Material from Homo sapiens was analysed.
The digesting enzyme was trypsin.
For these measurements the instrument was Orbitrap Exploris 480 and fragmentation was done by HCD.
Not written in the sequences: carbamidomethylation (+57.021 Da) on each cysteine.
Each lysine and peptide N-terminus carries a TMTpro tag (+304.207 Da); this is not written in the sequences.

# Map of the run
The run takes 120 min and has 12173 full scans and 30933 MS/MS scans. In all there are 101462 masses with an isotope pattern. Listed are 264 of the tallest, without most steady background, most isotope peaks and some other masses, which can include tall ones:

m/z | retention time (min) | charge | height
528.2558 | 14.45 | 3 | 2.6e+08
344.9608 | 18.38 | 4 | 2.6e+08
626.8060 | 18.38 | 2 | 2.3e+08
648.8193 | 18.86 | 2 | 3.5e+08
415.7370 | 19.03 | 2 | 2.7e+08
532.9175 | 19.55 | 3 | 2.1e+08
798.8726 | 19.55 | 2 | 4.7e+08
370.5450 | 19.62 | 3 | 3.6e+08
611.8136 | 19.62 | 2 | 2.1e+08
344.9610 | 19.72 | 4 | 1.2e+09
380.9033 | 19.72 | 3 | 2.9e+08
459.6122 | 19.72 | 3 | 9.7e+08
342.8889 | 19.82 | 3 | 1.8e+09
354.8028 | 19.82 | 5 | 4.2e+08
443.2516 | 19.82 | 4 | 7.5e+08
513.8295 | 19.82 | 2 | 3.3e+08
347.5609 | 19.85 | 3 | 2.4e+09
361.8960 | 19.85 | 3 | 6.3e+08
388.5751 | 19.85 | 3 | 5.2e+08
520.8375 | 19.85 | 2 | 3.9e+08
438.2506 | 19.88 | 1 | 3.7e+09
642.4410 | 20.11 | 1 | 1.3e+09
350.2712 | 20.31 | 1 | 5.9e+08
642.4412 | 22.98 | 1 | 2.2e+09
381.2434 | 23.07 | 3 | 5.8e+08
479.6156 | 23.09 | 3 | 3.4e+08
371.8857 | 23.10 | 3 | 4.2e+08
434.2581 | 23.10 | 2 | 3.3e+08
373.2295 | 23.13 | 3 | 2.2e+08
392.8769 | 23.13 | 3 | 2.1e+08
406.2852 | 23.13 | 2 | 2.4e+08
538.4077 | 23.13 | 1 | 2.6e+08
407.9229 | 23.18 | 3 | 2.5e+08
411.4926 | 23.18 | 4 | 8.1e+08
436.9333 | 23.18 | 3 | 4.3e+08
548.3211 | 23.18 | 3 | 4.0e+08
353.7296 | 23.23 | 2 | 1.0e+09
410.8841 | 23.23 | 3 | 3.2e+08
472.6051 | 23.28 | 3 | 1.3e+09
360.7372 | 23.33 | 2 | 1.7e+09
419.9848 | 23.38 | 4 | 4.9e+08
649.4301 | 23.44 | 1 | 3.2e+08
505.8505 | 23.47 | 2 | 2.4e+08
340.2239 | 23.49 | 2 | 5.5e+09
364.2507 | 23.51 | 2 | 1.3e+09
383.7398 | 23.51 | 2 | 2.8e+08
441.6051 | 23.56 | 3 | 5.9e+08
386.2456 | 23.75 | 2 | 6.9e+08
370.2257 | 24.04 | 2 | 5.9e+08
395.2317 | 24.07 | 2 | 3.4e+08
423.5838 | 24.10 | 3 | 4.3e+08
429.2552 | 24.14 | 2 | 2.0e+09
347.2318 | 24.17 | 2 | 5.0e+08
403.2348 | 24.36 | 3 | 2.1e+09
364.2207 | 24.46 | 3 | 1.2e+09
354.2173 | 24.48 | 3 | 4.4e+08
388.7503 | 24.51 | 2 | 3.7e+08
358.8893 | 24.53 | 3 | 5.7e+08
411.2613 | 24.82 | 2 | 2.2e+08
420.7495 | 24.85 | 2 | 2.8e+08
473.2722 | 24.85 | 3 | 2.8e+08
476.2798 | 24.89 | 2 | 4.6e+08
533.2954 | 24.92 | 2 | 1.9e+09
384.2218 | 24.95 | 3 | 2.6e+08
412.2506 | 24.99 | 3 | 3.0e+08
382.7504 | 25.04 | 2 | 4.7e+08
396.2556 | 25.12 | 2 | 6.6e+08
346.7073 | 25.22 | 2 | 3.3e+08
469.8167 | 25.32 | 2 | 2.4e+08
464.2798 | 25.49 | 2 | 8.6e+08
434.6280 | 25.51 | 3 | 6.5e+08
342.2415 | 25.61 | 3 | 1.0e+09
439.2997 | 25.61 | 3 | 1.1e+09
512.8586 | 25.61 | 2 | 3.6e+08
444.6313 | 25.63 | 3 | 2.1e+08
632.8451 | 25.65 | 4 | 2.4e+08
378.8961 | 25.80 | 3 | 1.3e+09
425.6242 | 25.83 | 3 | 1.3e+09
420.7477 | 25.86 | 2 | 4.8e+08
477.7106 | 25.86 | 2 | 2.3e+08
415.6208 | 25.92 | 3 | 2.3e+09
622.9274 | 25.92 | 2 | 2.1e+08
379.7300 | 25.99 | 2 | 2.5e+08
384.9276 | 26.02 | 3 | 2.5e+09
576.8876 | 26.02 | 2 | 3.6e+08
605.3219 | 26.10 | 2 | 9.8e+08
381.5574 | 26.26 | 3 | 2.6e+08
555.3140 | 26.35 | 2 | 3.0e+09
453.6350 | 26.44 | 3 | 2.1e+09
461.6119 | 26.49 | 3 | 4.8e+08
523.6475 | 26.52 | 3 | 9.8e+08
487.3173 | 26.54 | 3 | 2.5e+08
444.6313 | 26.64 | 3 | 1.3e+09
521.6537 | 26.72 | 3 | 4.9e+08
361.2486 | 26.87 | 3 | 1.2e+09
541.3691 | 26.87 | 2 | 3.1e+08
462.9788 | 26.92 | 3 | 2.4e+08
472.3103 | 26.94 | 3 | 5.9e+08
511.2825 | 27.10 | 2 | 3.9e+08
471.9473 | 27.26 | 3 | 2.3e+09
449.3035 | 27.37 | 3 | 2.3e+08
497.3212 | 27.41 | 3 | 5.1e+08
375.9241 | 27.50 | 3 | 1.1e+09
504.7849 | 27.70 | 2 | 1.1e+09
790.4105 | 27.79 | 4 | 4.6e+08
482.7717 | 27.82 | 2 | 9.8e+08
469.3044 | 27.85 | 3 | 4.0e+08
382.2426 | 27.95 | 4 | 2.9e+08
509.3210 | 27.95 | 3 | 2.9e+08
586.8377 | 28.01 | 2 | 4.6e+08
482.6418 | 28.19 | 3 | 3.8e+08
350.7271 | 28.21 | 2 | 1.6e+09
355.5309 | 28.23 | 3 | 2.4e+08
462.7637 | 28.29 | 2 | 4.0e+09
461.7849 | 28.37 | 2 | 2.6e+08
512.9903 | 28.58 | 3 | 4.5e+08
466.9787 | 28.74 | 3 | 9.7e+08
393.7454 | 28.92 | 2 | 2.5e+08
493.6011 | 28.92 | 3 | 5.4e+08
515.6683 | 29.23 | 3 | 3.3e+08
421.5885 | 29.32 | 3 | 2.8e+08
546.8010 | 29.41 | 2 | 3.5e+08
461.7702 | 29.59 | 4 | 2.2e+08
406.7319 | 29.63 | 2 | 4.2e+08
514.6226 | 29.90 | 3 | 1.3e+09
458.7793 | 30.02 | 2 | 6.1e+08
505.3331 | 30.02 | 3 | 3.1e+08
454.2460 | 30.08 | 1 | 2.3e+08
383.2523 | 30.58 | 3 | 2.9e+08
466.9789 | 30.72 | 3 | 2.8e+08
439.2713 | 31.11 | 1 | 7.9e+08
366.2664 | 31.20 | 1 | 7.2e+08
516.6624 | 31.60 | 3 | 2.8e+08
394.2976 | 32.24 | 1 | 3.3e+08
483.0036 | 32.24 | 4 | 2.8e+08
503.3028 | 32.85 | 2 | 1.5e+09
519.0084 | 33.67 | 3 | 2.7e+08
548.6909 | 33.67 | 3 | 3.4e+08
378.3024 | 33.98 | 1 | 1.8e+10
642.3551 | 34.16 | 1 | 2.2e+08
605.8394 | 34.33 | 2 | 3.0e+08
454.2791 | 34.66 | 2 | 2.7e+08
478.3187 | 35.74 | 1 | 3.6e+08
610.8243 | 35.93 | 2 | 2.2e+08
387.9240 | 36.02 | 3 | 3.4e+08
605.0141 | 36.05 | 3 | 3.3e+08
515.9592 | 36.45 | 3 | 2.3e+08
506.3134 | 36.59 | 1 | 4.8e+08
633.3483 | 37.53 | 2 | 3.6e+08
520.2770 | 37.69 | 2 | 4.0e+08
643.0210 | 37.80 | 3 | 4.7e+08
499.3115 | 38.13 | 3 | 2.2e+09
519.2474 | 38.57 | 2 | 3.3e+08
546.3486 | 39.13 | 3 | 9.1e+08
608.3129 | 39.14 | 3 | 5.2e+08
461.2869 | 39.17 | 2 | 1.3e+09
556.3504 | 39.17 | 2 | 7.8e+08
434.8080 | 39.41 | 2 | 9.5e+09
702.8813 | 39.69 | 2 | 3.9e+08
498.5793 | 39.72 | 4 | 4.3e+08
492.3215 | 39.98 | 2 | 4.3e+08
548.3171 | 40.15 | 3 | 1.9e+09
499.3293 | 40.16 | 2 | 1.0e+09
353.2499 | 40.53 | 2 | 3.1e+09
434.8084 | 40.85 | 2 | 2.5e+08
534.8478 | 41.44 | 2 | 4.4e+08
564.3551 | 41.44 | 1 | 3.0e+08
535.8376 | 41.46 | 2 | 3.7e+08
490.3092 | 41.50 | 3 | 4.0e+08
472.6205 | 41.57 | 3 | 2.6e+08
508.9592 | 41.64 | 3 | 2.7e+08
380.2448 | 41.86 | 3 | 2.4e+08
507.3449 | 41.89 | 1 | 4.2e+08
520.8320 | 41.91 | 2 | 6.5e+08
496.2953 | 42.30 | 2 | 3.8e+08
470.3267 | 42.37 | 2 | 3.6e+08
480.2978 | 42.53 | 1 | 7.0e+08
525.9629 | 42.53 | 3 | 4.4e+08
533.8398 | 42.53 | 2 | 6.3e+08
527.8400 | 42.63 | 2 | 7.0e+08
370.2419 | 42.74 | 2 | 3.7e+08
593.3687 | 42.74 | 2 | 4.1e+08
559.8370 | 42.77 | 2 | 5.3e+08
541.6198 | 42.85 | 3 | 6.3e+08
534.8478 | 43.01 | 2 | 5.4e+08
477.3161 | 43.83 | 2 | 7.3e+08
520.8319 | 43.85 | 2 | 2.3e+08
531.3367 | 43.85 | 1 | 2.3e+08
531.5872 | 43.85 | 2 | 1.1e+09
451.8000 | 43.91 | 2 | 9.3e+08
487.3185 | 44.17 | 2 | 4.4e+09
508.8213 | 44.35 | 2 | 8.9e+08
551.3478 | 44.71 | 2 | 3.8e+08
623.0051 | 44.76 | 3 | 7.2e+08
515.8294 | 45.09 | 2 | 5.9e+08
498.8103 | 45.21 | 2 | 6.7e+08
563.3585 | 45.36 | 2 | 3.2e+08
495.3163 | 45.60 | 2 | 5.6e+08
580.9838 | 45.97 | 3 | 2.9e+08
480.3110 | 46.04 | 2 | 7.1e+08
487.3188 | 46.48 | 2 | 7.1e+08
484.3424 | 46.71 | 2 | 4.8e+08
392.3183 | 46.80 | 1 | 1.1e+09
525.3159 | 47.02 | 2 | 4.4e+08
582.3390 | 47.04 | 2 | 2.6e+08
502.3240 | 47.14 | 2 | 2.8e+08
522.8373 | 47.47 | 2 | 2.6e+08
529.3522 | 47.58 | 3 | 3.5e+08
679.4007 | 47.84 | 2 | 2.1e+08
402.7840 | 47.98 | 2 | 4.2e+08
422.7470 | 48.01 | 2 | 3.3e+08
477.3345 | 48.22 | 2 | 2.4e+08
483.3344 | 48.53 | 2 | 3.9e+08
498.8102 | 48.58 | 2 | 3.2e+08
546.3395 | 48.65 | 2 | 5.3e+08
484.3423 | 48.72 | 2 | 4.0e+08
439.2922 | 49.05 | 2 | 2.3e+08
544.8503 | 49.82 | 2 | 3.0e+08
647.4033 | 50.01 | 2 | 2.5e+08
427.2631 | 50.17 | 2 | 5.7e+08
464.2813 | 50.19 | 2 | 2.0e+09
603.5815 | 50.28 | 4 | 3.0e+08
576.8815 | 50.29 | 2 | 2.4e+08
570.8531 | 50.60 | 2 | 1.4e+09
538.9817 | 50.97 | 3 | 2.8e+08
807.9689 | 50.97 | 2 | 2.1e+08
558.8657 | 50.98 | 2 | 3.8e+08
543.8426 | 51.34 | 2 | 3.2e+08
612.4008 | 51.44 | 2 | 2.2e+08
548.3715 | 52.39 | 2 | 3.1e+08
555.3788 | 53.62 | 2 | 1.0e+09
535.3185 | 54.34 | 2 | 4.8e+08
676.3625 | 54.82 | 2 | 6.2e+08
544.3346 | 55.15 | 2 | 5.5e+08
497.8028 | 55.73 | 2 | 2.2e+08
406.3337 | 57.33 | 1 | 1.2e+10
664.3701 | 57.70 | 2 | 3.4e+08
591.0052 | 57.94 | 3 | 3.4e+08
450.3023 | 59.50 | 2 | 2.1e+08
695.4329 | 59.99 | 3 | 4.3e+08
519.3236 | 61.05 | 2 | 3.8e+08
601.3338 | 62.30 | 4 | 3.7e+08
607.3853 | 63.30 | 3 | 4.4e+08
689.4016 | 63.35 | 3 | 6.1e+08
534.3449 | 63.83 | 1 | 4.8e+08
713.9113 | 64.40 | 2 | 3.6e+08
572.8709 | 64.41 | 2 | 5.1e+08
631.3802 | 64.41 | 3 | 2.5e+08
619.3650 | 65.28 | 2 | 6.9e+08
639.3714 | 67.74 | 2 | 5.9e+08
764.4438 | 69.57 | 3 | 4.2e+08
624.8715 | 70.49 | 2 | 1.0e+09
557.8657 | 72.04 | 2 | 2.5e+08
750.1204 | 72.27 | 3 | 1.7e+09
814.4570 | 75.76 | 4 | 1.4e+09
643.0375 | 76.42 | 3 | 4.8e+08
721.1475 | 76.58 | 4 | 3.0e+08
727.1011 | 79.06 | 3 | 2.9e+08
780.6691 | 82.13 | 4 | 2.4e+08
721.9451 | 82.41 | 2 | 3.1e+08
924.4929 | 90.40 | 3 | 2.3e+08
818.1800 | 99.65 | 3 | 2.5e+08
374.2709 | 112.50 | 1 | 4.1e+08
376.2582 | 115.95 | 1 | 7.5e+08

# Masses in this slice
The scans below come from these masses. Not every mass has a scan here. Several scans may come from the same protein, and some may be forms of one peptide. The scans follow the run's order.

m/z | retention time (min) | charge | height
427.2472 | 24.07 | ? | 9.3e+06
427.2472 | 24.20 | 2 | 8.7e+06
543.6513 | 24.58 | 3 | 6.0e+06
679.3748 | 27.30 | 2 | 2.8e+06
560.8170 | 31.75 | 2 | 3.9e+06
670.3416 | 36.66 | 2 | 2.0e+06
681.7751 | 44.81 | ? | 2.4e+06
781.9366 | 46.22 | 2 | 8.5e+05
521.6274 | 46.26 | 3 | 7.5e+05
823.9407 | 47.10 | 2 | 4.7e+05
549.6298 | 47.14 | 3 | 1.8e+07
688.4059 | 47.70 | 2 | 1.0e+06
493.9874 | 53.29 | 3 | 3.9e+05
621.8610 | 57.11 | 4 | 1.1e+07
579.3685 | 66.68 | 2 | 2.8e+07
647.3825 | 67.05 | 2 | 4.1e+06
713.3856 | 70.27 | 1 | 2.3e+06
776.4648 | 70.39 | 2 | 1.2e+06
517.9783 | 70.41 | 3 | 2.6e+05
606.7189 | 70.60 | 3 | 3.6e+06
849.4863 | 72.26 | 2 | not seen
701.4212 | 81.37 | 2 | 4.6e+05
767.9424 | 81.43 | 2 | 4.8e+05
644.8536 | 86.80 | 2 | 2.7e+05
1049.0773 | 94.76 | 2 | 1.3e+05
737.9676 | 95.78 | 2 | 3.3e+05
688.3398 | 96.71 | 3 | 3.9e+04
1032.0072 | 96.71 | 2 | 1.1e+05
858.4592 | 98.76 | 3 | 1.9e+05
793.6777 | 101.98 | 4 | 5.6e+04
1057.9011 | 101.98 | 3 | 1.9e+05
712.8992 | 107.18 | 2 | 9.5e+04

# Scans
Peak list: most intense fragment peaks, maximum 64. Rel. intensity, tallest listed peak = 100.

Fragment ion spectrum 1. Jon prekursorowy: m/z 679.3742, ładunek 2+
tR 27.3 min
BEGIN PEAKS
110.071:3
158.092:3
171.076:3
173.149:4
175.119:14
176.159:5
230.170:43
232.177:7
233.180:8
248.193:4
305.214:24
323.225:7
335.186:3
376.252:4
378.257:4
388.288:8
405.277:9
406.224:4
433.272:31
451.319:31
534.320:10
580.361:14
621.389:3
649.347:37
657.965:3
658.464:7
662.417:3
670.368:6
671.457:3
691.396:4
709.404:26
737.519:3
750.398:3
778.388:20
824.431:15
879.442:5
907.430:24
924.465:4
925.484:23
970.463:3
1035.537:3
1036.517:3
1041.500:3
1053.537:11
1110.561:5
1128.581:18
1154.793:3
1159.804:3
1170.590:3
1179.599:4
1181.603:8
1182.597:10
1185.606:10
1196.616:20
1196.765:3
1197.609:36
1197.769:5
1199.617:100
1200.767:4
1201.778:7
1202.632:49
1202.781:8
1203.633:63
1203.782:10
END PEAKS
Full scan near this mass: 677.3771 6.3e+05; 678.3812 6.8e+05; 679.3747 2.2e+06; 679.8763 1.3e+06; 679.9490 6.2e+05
Fragment matches: no assignments
What it could be: not identified

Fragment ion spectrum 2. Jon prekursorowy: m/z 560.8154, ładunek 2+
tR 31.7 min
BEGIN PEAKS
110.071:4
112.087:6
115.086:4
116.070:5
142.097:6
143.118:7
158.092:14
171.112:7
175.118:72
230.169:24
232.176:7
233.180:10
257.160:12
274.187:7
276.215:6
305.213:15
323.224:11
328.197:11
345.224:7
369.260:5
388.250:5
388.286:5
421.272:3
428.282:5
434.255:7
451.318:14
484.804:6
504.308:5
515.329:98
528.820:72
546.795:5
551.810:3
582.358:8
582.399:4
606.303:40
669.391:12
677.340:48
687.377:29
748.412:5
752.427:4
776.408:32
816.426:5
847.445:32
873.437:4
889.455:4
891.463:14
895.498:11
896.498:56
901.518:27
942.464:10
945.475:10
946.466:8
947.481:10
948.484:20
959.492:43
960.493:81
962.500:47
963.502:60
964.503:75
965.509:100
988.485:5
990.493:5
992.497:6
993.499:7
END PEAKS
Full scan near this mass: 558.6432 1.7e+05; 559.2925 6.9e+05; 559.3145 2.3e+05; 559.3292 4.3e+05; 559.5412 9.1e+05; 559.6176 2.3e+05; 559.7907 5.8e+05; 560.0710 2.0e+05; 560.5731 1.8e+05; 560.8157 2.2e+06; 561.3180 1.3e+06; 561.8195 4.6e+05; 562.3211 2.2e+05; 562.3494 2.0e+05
Fragment matches: y1 = 175.118, y2 = 274.187, y3 = 345.224, y5 = 515.329, y7 = 687.377, b1 = 434.255, b3 = 606.303, b4 = 677.340, b5 = 776.408, b6 = 847.445, y1-NH3 = 158.092, y2-NH3 = 257.160, y3-NH3 = 328.197, a5 = 748.412, precursor-H2O++ = 551.810, immonium R-NH3 = 112.087, tag ion = 305.213
What it could be:
1. EGN(+0.98)AVAVR, 99%

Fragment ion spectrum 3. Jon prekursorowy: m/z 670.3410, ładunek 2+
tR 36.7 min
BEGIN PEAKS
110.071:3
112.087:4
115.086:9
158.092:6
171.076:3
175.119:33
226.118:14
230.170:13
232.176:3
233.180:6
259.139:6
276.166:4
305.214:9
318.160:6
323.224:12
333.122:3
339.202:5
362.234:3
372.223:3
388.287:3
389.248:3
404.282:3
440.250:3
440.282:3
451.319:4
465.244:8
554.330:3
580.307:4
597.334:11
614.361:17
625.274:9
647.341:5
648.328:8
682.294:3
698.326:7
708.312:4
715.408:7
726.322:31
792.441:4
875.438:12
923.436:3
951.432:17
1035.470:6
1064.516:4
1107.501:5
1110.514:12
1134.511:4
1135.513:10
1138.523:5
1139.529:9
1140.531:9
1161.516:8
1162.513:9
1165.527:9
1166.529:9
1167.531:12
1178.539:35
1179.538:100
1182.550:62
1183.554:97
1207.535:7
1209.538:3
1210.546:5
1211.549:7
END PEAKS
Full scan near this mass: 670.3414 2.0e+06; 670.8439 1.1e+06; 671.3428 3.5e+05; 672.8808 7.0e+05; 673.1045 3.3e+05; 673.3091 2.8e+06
Fragment matches: y1 = 175.119, y2 = 276.166, y3 = 389.248, y5 = 614.361, y6 = 715.408, y7 = 875.438, b1 = 465.244, b2 = 625.274, b3 = 726.322, b5 = 951.432, b6 = 1064.516, y1-NH3 = 158.092, y2-NH3 = 259.139, y3-NH3 = 372.223, y5-NH3 = 597.334, b3-H2O = 708.312, a3 = 698.326, a5 = 923.436, internal PQL = 339.202, internal TPQL = 440.250, immonium R-NH3 = 112.087, tag ion = 305.214
What it could be:
1. CCTPQLTR, 99%

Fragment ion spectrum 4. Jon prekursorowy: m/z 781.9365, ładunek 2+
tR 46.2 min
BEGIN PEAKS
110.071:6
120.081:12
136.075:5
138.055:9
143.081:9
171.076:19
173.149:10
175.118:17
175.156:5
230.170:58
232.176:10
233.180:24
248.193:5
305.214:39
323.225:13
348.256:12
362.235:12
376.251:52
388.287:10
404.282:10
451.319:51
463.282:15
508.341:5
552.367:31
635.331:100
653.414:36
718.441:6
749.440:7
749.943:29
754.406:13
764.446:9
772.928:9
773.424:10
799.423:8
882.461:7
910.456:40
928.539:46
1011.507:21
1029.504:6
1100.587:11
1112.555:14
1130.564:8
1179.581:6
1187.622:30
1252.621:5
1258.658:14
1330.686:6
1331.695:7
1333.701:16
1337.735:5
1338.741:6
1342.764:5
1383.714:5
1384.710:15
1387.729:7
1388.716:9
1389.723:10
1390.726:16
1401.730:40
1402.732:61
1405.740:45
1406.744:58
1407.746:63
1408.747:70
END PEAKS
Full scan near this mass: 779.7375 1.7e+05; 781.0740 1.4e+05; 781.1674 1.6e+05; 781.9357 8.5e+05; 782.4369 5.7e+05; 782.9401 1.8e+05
Fragment matches: y1 = 451.319, y2 = 552.367, y3 = 653.414, y5 = 928.539, y7 = 1100.587, y8 = 1187.622, b1 = 376.251, b2 = 463.282, b4 = 635.331, b6 = 910.456, b7 = 1011.507, b8 = 1112.555, y4-NH3 = 764.446, a1 = 348.256, a6 = 882.461, precursor-H2O++ = 772.928, precursor-NH3++ = 773.424, immonium F = 120.081, tag ion = 305.214
What it could be:
1. ASGDFQTTK, 99%

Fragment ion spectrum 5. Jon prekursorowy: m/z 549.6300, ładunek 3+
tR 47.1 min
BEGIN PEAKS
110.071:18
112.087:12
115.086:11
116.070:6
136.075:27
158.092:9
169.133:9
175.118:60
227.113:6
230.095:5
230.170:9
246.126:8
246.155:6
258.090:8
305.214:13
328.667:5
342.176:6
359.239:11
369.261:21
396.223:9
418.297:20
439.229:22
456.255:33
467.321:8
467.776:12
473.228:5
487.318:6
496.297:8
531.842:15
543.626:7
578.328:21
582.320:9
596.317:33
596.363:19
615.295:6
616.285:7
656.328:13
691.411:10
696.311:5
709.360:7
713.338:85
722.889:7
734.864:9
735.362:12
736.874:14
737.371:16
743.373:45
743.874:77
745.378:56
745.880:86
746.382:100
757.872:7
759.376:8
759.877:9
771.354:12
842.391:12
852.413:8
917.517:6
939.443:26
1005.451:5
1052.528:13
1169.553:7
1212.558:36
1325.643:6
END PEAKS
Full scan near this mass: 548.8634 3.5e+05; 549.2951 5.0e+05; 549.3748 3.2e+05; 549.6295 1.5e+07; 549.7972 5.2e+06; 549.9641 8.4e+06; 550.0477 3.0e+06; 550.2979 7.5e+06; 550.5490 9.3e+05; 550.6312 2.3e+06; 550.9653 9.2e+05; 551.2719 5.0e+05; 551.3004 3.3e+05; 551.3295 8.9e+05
Fragment matches: y1 = 175.118, y4 = 456.255, y5 = 616.285, y6 = 713.338, y10++ = 615.295, b1 = 418.297, b2 = 578.328, b3 = 691.411, b5++ = 467.776, b7++ = 596.317, y1-NH3 = 158.092, y3-NH3 = 342.176, y4-NH3 = 439.229, y6-NH3 = 696.311, y7-NH3 = 852.413, y8-NH3 = 939.443, y9-NH3 = 1052.528, y10-NH3 = 1212.558, b5-NH3 = 917.517, precursor-H2O+++ = 543.626, immonium R-NH3 = 112.087, tag ion = 305.214
What it could be:
1. LCLSRPCPPSR, 99%

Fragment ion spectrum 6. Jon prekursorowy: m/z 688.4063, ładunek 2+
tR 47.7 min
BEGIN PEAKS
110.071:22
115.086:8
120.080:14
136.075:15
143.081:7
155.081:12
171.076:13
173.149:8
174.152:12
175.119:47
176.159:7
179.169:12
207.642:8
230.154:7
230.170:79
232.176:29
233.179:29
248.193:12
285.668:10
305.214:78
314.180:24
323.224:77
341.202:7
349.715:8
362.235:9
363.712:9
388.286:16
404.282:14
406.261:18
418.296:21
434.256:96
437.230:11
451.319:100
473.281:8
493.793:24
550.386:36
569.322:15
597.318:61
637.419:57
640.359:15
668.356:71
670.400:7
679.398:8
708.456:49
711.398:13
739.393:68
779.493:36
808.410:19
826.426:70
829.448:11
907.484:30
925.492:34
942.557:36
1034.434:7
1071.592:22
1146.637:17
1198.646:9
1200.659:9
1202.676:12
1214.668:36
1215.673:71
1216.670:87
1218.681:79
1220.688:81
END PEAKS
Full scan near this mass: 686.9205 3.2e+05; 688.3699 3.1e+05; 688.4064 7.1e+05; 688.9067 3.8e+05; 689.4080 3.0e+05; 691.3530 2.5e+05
Fragment matches: y1 = 451.319, y2 = 550.386, y3 = 637.419, y4 = 708.456, y5 = 779.493, y6 = 942.557, b1 = 434.256, b2 = 597.318, b3 = 668.356, b4 = 739.393, b5 = 826.426, b6 = 925.492, b5-H2O = 808.410, b6-H2O = 907.484, a1 = 406.261, a2 = 569.322, a3 = 640.359, a4 = 711.398, precursor-H2O++ = 679.398, internal AA-CO = 115.086, internal AA = 143.081, immonium Y = 136.075, tag ion = 305.214
What it could be:
1. EYAASVK, 99%

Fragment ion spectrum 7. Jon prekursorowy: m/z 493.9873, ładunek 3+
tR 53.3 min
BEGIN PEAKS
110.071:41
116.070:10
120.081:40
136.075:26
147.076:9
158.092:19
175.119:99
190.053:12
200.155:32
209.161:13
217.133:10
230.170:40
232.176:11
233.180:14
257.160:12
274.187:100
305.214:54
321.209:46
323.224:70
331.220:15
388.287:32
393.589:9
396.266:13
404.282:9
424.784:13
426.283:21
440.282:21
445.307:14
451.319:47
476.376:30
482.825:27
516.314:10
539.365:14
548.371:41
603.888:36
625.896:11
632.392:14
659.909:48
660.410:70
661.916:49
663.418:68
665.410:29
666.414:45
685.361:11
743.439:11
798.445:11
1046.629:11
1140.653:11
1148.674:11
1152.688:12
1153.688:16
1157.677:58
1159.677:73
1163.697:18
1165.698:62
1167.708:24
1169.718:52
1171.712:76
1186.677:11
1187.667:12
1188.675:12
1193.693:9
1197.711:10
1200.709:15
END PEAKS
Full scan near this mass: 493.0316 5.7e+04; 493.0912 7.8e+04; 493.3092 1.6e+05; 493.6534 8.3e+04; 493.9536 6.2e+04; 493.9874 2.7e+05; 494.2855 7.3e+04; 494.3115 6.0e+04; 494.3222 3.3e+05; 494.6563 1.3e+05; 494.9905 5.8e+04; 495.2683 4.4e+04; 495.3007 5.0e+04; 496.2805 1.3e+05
Fragment matches: y1 = 175.119, y2 = 274.187, y4 = 516.314, y6 = 743.439, b2++ = 426.283, b3++ = 482.825, b4++ = 539.365, b5++ = 603.888, y1-NH3 = 158.092, y2-NH3 = 257.160, tag ion = 305.214
What it could be:
1. KNLIEVR, 99%

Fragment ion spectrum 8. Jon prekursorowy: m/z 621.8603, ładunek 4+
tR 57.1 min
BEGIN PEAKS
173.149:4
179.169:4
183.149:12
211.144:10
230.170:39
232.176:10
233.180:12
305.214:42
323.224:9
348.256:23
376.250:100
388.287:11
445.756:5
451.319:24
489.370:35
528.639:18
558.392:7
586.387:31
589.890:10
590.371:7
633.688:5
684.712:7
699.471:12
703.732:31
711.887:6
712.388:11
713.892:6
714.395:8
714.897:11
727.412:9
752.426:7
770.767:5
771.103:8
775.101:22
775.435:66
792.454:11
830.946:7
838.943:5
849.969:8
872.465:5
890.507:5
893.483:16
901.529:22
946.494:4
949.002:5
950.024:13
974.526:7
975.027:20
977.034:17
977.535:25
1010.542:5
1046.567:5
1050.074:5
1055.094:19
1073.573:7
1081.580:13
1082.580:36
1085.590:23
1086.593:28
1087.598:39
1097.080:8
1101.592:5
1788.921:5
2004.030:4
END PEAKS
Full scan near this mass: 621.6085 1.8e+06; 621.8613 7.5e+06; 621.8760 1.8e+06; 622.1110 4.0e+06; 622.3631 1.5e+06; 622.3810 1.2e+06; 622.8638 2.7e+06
Fragment matches: no assignments
What it could be: no peptide assigned

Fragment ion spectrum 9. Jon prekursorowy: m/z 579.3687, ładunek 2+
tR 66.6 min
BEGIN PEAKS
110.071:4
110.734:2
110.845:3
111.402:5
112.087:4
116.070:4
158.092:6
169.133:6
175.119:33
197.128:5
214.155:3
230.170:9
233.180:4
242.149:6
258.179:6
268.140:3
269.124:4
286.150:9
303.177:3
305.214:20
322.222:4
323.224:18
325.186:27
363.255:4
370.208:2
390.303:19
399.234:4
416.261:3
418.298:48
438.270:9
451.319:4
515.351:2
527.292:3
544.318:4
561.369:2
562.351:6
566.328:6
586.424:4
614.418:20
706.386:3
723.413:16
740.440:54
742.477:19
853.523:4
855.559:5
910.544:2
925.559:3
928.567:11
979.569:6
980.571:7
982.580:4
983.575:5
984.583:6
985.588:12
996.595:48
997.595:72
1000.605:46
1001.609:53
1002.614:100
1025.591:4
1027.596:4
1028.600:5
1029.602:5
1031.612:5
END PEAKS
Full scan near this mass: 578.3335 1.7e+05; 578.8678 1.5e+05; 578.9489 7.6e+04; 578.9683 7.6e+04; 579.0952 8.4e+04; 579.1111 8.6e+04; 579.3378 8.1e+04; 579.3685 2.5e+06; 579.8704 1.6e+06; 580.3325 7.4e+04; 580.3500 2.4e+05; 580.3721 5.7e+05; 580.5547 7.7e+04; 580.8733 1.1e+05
Fragment matches: y1 = 175.119, y2 = 303.177, y3 = 416.261, y4 = 544.318, y6 = 740.440, b1 = 418.298, b2 = 515.351, b3 = 614.418, b4 = 742.477, b5 = 855.559, y1-NH3 = 158.092, y2-NH3 = 286.150, y3-NH3 = 399.234, y4-NH3 = 527.292, y6-NH3 = 723.413, a1 = 390.303, a3 = 586.424, internal PVQ = 325.186, internal QLQ = 370.208, internal PVQL = 438.270, internal PVQLQ = 566.328, immonium R-NH3 = 112.087, tag ion = 305.214
What it could be:
1. LPVQLQR, 95%

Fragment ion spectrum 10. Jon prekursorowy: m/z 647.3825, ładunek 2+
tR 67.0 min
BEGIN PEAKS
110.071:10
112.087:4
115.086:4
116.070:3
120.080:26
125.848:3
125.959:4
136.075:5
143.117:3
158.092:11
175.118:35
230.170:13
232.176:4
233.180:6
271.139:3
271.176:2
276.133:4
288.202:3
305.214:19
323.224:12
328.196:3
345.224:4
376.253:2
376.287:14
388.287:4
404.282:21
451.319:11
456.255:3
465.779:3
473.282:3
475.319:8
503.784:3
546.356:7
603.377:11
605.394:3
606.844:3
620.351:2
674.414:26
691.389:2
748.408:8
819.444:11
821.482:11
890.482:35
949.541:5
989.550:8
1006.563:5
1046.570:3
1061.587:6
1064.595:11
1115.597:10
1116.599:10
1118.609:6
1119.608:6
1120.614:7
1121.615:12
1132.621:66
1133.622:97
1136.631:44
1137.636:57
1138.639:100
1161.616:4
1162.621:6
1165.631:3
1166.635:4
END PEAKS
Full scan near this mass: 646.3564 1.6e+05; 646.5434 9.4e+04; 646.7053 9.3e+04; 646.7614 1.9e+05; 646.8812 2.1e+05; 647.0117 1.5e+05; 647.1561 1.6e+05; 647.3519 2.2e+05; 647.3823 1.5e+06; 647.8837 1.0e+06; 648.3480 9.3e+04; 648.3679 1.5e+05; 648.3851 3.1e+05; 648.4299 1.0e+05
Fragment matches: y1 = 175.118, y2 = 288.202, y3 = 345.224, y4 = 473.282, y5 = 620.351, y6 = 691.389, y7 = 748.408, y8 = 819.444, y9 = 890.482, b1 = 404.282, b2 = 475.319, b3 = 546.356, b4 = 603.377, b5 = 674.414, b6 = 821.482, b7 = 949.541, b8 = 1006.563, y1-NH3 = 158.092, y2-NH3 = 271.176, y3-NH3 = 328.196, y4-NH3 = 456.255, a1 = 376.287, internal AAGA = 271.139, internal GAF = 276.133, immonium R-NH3 = 112.087, immonium F = 120.080, tag ion = 305.214
What it could be:
1. VAAGAFQGLR, 99%

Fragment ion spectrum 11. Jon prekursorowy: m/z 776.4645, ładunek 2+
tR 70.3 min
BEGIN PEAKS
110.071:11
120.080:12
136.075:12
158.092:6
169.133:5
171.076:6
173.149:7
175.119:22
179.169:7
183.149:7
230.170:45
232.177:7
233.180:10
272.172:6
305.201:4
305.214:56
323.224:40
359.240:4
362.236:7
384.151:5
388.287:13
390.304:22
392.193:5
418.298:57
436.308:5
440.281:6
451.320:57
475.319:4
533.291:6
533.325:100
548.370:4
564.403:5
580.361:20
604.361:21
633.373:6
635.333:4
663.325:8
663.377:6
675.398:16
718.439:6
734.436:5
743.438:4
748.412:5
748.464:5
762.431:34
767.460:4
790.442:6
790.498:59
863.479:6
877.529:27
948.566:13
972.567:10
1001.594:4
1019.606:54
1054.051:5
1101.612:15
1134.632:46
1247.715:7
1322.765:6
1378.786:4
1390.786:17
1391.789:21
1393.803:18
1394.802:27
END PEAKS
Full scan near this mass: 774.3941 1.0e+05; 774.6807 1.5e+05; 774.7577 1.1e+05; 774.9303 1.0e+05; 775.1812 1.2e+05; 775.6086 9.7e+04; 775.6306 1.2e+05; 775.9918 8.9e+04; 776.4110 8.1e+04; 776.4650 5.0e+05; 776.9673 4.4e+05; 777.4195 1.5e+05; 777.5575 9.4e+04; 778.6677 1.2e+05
Fragment matches: y1 = 451.320, y2 = 580.361, y4 = 790.498, y5 = 877.529, y6 = 948.566, y7 = 1019.606, y8 = 1134.632, b1 = 418.298, b2 = 533.325, b3 = 604.361, b4 = 675.398, b5 = 762.431, b7 = 972.567, b8 = 1101.612, y7-H2O = 1001.594, a1 = 390.304, a5 = 734.436, precursor-H2O++ = 767.460, tag ion = 305.214
What it could be:
1. IDAASPLEK, 99%

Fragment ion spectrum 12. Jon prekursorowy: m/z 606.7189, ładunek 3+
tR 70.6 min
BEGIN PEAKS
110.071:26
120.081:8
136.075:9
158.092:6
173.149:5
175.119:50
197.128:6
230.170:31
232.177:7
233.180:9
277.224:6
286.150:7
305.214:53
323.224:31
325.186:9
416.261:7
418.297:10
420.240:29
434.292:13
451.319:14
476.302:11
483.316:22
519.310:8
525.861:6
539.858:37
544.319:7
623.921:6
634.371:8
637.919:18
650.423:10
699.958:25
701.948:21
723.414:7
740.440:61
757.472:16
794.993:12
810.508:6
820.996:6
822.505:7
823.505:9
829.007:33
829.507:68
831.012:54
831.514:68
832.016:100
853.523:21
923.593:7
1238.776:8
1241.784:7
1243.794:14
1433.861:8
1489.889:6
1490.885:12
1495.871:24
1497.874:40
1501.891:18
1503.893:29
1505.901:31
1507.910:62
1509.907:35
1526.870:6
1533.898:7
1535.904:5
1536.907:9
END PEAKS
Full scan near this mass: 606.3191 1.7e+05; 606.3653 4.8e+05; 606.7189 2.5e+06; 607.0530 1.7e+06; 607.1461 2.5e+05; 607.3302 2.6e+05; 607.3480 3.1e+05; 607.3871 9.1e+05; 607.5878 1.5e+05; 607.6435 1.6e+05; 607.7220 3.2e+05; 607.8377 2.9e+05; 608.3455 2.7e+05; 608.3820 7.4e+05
Fragment matches: no assignments
What it could be: not identified

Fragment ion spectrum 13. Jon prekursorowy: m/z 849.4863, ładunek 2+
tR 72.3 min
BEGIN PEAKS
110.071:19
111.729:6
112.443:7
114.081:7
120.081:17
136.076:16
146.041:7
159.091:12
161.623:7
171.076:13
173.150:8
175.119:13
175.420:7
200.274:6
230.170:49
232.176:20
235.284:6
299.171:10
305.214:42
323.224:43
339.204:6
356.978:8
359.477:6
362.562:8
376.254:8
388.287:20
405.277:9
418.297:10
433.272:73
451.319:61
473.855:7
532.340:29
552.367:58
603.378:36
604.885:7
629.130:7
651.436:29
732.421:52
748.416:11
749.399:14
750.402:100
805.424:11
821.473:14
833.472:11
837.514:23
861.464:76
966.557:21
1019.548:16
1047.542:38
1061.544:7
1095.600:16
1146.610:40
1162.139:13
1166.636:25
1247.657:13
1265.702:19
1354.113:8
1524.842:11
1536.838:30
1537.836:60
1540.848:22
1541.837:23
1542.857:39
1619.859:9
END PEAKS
Fragment matches: y1 = 451.319, y2 = 552.367, y3 = 651.436, y4 = 837.514, y5 = 966.557, y6 = 1095.600, y7 = 1166.636, y8 = 1265.702, b1 = 433.272, b2 = 532.340, b3 = 603.378, b4 = 732.421, b5 = 861.464, b6 = 1047.542, b7 = 1146.610, b8 = 1247.657, a1 = 405.277, a5 = 833.472, a6 = 1019.548, immonium W = 159.091, tag ion = 305.214
What it could be:
1. QVAEEWVTK, 99%

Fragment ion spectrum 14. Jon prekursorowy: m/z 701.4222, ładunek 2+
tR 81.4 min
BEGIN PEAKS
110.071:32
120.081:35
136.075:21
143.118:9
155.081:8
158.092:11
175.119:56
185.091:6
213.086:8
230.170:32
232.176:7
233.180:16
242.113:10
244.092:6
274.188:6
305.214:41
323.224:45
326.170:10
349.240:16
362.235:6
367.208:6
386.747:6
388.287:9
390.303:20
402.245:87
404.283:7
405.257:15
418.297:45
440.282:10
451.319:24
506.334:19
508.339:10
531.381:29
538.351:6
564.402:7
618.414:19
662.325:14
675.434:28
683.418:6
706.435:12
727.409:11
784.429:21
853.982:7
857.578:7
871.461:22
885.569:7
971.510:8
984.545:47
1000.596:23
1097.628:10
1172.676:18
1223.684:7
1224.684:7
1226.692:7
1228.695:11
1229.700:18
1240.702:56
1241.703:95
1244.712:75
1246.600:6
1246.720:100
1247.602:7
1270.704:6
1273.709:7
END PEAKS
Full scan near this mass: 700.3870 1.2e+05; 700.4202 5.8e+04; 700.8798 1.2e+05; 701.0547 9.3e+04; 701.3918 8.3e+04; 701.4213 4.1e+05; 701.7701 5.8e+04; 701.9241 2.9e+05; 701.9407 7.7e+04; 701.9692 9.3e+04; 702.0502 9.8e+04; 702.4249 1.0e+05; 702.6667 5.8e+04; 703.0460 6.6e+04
Fragment matches: y1 = 175.119, y2 = 274.188, y3 = 402.245, y6 = 727.409, y7 = 784.429, y8 = 871.461, y9 = 984.545, b1 = 418.297, b2 = 531.381, b3 = 618.414, b4 = 675.434, b6 = 885.569, b7 = 1000.596, y1-NH3 = 158.092, a1 = 390.303, a6 = 857.578, internal SGP = 242.113, internal PLD = 326.170, tag ion = 305.214
What it could be:
1. LLSGPLDQVR, 99%

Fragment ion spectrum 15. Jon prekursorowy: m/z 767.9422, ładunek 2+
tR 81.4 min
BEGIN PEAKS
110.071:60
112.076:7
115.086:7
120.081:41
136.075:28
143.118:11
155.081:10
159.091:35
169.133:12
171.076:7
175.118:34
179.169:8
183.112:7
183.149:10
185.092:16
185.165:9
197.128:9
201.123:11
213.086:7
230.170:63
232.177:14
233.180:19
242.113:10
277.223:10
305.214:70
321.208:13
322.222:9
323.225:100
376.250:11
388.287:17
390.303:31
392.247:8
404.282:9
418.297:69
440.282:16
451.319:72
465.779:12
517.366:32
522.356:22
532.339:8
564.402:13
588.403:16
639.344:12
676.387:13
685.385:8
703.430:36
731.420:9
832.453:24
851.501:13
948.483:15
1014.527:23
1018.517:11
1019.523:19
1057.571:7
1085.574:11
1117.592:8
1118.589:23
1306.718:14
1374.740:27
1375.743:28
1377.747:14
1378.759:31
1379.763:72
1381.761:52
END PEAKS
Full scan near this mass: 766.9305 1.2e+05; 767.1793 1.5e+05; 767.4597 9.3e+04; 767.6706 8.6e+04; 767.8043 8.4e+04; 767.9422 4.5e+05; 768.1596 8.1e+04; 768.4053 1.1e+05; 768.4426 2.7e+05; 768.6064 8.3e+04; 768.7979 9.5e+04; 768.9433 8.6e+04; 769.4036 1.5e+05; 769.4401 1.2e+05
Fragment matches: y1 = 451.319, y2 = 522.356, y3 = 685.385, y4 = 832.453, y6 = 1018.517, y7 = 1117.592, b1 = 418.297, b2 = 517.366, b3 = 588.403, b4 = 703.430, a1 = 390.303, immonium F = 120.081, tag ion = 305.214
What it could be:
1. LVADFM(+31.99)AK, 90%

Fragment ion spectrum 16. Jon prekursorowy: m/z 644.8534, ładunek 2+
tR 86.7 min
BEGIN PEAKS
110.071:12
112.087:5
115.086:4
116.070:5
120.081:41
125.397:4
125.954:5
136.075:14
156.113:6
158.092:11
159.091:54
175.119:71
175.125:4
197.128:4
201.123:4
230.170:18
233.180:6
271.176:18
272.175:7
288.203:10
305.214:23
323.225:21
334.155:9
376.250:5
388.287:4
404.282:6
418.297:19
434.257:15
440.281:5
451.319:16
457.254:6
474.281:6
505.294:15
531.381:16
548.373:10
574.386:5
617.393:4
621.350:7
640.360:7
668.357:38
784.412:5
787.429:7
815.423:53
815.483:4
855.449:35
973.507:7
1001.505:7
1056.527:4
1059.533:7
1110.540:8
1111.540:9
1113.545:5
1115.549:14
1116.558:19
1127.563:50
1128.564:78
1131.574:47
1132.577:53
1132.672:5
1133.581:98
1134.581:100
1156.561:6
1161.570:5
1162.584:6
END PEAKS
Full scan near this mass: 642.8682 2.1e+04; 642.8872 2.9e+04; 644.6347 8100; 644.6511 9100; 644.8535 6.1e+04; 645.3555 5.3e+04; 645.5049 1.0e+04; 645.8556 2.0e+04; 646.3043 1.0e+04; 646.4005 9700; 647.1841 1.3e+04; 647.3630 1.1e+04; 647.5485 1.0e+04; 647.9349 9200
Fragment matches: y1 = 175.119, y2 = 288.203, y3 = 474.281, y4 = 621.350, y5 = 784.412, y6 = 855.449, b1 = 434.257, b2 = 505.294, b3 = 668.357, b4 = 815.423, b5 = 1001.505, y1-NH3 = 158.092, y2-NH3 = 271.176, y3-NH3 = 457.254, a3 = 640.360, a4 = 787.429, a5 = 973.507, immonium R-NH3 = 112.087, immonium F = 120.081, immonium Y = 136.075, immonium W = 159.091, tag ion = 305.214
What it could be:
1. EAYFWLR, 99%

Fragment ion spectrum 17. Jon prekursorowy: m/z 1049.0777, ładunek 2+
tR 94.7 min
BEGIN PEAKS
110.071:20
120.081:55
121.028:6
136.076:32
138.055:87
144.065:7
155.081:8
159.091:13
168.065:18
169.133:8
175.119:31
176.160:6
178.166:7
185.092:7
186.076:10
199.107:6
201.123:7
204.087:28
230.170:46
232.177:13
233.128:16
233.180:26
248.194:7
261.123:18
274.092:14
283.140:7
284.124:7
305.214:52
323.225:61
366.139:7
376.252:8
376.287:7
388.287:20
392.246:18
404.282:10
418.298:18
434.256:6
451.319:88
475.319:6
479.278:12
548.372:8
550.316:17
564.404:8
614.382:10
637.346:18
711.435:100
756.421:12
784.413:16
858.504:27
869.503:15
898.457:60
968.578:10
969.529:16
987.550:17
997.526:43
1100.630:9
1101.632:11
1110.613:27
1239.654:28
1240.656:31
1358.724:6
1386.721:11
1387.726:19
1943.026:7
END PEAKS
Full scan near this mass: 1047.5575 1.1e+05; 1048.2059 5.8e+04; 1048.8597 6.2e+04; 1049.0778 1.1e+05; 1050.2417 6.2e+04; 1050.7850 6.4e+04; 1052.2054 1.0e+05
Fragment matches: y1 = 451.319, y2 = 614.382, y3 = 711.435, y4 = 858.504, y5 = 987.550, y6 = 1100.630, b1 = 392.246, b2 = 479.278, b3 = 550.316, b4 = 637.346, b5 = 784.413, b6 = 898.457, b7 = 997.526, b8 = 1110.613, b9 = 1239.654, b10 = 1386.721, y5-H2O = 969.529, a5 = 756.421, a10 = 1358.724, internal PY-CO = 233.128, internal PY = 261.123, immonium F = 120.081, immonium Y = 136.076, tag ion = 305.214, y6 iso1 = 1101.632, b9 iso1 = 1240.656, b10 iso1 = 1387.726
What it could be:
1. SSASFNVIEFPYK, 99%

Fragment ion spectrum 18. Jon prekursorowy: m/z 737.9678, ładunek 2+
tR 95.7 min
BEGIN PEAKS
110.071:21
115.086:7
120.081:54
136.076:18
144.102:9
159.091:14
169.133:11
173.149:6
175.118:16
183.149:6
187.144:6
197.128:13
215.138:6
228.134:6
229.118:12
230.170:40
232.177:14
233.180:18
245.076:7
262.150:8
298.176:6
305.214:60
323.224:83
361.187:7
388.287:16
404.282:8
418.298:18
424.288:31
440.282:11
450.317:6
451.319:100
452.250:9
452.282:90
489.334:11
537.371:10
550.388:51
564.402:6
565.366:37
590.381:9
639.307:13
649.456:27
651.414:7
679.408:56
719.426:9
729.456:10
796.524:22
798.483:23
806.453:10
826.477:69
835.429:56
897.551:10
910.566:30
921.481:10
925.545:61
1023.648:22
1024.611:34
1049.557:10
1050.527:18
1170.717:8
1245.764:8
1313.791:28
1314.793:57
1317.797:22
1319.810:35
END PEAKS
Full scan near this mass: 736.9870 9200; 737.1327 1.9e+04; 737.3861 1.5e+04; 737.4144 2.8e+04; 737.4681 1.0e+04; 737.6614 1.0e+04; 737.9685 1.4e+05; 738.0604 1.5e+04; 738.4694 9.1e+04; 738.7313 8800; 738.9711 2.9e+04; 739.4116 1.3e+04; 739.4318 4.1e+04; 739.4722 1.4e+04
Fragment matches: y1 = 451.319, y2 = 550.388, y3 = 649.456, y4 = 796.524, y5 = 910.566, y6 = 1023.648, b1 = 452.282, b2 = 565.366, b3 = 679.408, b4 = 826.477, b5 = 925.545, b6 = 1024.611, a1 = 424.288, a2 = 537.371, a3 = 651.414, a4 = 798.483, a5 = 897.551, precursor-NH3++ = 729.456, internal IN = 228.134, internal NFV = 361.187, immonium F = 120.081, tag ion = 305.214
What it could be:
1. FINFVVK, 99%

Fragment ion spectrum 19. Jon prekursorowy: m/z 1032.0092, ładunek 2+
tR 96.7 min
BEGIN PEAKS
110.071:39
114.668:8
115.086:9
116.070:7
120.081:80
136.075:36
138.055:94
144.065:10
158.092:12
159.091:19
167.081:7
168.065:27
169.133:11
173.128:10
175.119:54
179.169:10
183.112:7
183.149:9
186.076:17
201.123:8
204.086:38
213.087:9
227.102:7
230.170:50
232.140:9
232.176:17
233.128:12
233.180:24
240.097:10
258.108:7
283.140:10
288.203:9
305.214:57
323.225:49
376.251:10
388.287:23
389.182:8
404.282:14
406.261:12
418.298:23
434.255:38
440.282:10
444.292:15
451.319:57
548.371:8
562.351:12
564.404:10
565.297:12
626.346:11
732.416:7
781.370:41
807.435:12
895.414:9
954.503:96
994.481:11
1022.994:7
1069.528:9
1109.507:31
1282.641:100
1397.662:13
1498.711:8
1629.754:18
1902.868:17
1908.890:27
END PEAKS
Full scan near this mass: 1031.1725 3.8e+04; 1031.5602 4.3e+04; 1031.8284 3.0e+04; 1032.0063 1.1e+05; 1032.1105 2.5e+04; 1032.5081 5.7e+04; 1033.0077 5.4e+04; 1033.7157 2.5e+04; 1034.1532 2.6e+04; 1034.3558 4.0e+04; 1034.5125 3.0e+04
Fragment matches: y1 = 175.119, y2 = 232.140, y4 = 444.292, y7 = 807.435, y8 = 954.503, y9 = 1069.528, y12 = 1282.641, y13 = 1397.662, y14 = 1498.711, y15 = 1629.754, b1 = 434.255, b2 = 565.297, b4 = 781.370, b6 = 895.414, b7 = 994.481, b8 = 1109.507, y1-NH3 = 158.092, a1 = 406.261, precursor-H2O++ = 1022.994, immonium F = 120.081, tag ion = 305.214
What it could be:
1. EMTDGGVDFSFEVIGR, 99%

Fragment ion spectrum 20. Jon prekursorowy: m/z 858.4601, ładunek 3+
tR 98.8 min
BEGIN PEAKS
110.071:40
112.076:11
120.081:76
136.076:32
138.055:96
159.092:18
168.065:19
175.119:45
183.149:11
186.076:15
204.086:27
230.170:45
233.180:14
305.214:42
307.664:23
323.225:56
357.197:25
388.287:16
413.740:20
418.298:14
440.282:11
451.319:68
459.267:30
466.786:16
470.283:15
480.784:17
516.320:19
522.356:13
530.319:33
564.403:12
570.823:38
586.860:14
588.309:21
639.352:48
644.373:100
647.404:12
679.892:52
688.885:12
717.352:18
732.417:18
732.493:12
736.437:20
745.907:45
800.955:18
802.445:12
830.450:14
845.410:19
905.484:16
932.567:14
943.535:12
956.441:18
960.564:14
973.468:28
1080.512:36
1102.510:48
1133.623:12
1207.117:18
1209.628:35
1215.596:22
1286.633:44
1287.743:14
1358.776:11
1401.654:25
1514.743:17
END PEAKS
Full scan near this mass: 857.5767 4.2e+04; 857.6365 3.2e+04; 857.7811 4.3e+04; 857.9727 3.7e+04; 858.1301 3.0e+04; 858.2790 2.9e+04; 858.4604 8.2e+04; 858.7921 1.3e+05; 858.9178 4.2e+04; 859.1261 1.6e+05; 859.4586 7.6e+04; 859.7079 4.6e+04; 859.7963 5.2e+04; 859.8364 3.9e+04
Fragment matches: y1 = 175.119, y4 = 459.267, y5 = 588.309, y6 = 717.352, y7 = 845.410, y8 = 973.468, y9 = 1102.510, y10 = 1215.596, y11 = 1286.633, y12 = 1401.654, y13 = 1514.743, b6 = 960.564, b6++ = 480.784, b7++ = 530.319, b8++ = 586.860, b9 = 1287.743, b9++ = 644.373, b10 = 1358.776, b10++ = 679.892, b11++ = 736.437, b12++ = 800.955, y8-NH3 = 956.441, b5-NH3 = 830.450, b6-NH3 = 943.535, a6 = 932.567, tag ion = 305.214
What it could be:
1. RTPMGIVLDALEQQEEGINR, 99%

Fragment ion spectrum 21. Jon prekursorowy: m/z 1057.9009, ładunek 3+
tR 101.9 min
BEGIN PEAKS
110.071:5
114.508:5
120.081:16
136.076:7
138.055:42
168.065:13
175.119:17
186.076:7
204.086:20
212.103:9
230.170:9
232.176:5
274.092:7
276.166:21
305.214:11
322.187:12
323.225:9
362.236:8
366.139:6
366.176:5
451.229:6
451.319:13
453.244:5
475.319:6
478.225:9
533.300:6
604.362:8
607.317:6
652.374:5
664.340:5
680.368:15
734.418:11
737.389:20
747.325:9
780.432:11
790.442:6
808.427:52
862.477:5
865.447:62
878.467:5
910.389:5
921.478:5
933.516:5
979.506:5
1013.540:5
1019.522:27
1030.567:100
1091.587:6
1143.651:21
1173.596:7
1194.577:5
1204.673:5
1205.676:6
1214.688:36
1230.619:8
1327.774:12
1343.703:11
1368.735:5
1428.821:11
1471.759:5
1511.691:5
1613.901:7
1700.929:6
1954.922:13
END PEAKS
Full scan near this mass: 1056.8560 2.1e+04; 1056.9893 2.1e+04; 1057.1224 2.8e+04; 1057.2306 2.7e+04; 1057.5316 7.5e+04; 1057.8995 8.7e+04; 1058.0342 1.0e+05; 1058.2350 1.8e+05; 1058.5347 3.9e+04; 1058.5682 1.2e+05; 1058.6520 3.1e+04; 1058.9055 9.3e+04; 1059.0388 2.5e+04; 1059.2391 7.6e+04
Fragment matches: y1 = 175.119, y2 = 322.187, y3 = 451.229, y6 = 734.418, y7 = 862.477, y8 = 933.516, y9 = 1030.567, y10 = 1143.651, y11 = 1214.688, y12 = 1327.774, y13 = 1428.821, y15 = 1613.901, y16 = 1700.929, b1 = 362.236, b4 = 533.300, b5 = 680.368, b6 = 737.389, b7 = 808.427, b8 = 865.447, b10 = 1019.522, b12 = 1173.596, b13 = 1230.619, b14 = 1343.703, b15 = 1471.759, y9-NH3 = 1013.540, a5 = 652.374, a7 = 780.432, internal GPG = 212.103, internal PGPGG = 366.176, internal PGGLQ = 453.244, immonium F = 120.081, tag ion = 305.214
What it could be:
1. GGGGFGAGPGPGGLQSGQTIALPAQGLIEFR, 99%

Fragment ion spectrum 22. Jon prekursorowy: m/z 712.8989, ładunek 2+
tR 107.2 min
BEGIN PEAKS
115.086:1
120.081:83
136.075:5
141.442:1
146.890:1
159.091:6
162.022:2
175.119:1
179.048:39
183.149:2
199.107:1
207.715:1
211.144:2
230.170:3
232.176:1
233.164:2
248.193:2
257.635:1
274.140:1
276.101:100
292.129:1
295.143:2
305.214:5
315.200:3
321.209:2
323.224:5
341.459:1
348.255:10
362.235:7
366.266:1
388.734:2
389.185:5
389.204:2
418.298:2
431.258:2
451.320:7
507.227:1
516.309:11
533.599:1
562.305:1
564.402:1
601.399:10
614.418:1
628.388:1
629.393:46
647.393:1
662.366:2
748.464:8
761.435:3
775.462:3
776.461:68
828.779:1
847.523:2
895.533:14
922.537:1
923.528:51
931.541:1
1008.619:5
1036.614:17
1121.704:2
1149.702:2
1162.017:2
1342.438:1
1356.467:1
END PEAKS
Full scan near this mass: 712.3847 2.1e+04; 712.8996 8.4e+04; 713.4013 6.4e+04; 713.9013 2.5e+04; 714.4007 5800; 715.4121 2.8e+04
Fragment matches: y1 = 179.048, y2 = 276.101, y3 = 389.185, b1 = 362.235, b3 = 516.309, b4 = 629.393, b5 = 776.461, b6 = 923.528, b7 = 1036.614, b8 = 1149.702, a4 = 601.399, a5 = 748.464, a6 = 895.533, a7 = 1008.619, a8 = 1121.704, internal LP-CO = 183.149, internal LP = 211.144, internal FF = 295.143, internal PGLFF = 562.305, immonium F = 120.081, tag ion = 305.214
What it could be:
1. GPGLFFILPC, 99%

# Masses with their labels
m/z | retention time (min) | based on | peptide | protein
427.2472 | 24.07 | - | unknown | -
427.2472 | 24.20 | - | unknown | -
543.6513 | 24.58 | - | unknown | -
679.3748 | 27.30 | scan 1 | unknown | -
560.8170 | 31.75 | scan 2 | EGN(+0.98)AVAVR | ILK
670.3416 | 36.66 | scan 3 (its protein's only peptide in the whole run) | CCTPQLTR | CCN1 (rests on one peptide)
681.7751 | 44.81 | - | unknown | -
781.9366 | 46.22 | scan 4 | ASGDFQTTK | ITGAV
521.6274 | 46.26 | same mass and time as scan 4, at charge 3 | ASGDFQTTK | ITGAV
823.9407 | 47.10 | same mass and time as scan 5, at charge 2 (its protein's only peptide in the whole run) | LCLSRPCPPSR | CCN5 (rests on one peptide)
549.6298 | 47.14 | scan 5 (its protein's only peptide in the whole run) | LCLSRPCPPSR | CCN5 (rests on one peptide)
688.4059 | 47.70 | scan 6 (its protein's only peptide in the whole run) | EYAASVK | IGHV3-49 (or a close relative) (rests on one peptide)
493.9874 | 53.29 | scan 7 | KNLIEVR | SQOR
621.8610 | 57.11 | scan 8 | unknown | -
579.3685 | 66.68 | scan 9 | LPVQLQR | STOM (or a close relative)
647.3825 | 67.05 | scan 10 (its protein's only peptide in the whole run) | VAAGAFQGLR | LRG1 (rests on one peptide)
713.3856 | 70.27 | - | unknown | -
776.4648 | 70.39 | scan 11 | IDAASPLEK | ADH1B (or a close relative)
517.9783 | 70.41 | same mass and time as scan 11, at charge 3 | IDAASPLEK | ADH1B (or a close relative)
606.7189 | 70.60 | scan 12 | unknown | -
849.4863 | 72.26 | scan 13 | QVAEEWVTK | NPL
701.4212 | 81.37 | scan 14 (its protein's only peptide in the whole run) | LLSGPLDQVR | PTPN23 (rests on one peptide)
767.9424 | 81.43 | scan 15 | LVADFM(+31.99)AK | ADH1B (or a close relative)
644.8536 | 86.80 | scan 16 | EAYFWLR | STT3B
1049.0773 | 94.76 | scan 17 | SSASFNVIEFPYK | ITGAV
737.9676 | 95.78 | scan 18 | FINFVVK | NPL
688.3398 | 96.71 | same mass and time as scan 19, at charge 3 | EMTDGGVDFSFEVIGR | ADH1B (or a close relative)
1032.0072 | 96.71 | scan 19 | EMTDGGVDFSFEVIGR | ADH1B (or a close relative)
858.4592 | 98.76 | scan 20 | RTPMGIVLDALEQQEEGINR | ARL6IP5
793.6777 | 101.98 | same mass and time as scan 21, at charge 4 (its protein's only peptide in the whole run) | GGGGFGAGPGPGGLQSGQTIALPAQGLIEFR | PURB (rests on one peptide)
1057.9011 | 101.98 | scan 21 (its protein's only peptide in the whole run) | GGGGFGAGPGPGGLQSGQTIALPAQGLIEFR | PURB (rests on one peptide)
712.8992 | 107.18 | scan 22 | GPGLFFILPC | STOM

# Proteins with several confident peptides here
- Scans 4 and 17: 2 peptides of Integrin alpha-V (ITGAV, P06756). These scans cover residues 352-360 and 952-964 of its 1048 residues.
- Scans 9 and 22: 2 peptides of Stomatin (STOM, P27105). These scans cover residues 78-87 and 199-205 of its 288 residues. 1 of the peptides could also come from a close relative.
- Scans 11, 15 and 19: 3 peptides of All-trans-retinol dehydrogenase [NAD(+)] ADH1B (ADH1B, P00325). These scans cover residues 161-169, 257-272 and 332-339 of its 375 residues. Each could also come from a close relative.
- Scans 13 and 18: 2 peptides of N-acetylneuraminate lyase (NPL, Q9BXD5). These scans cover residues 65-73 and 252-258 of its 320 residues.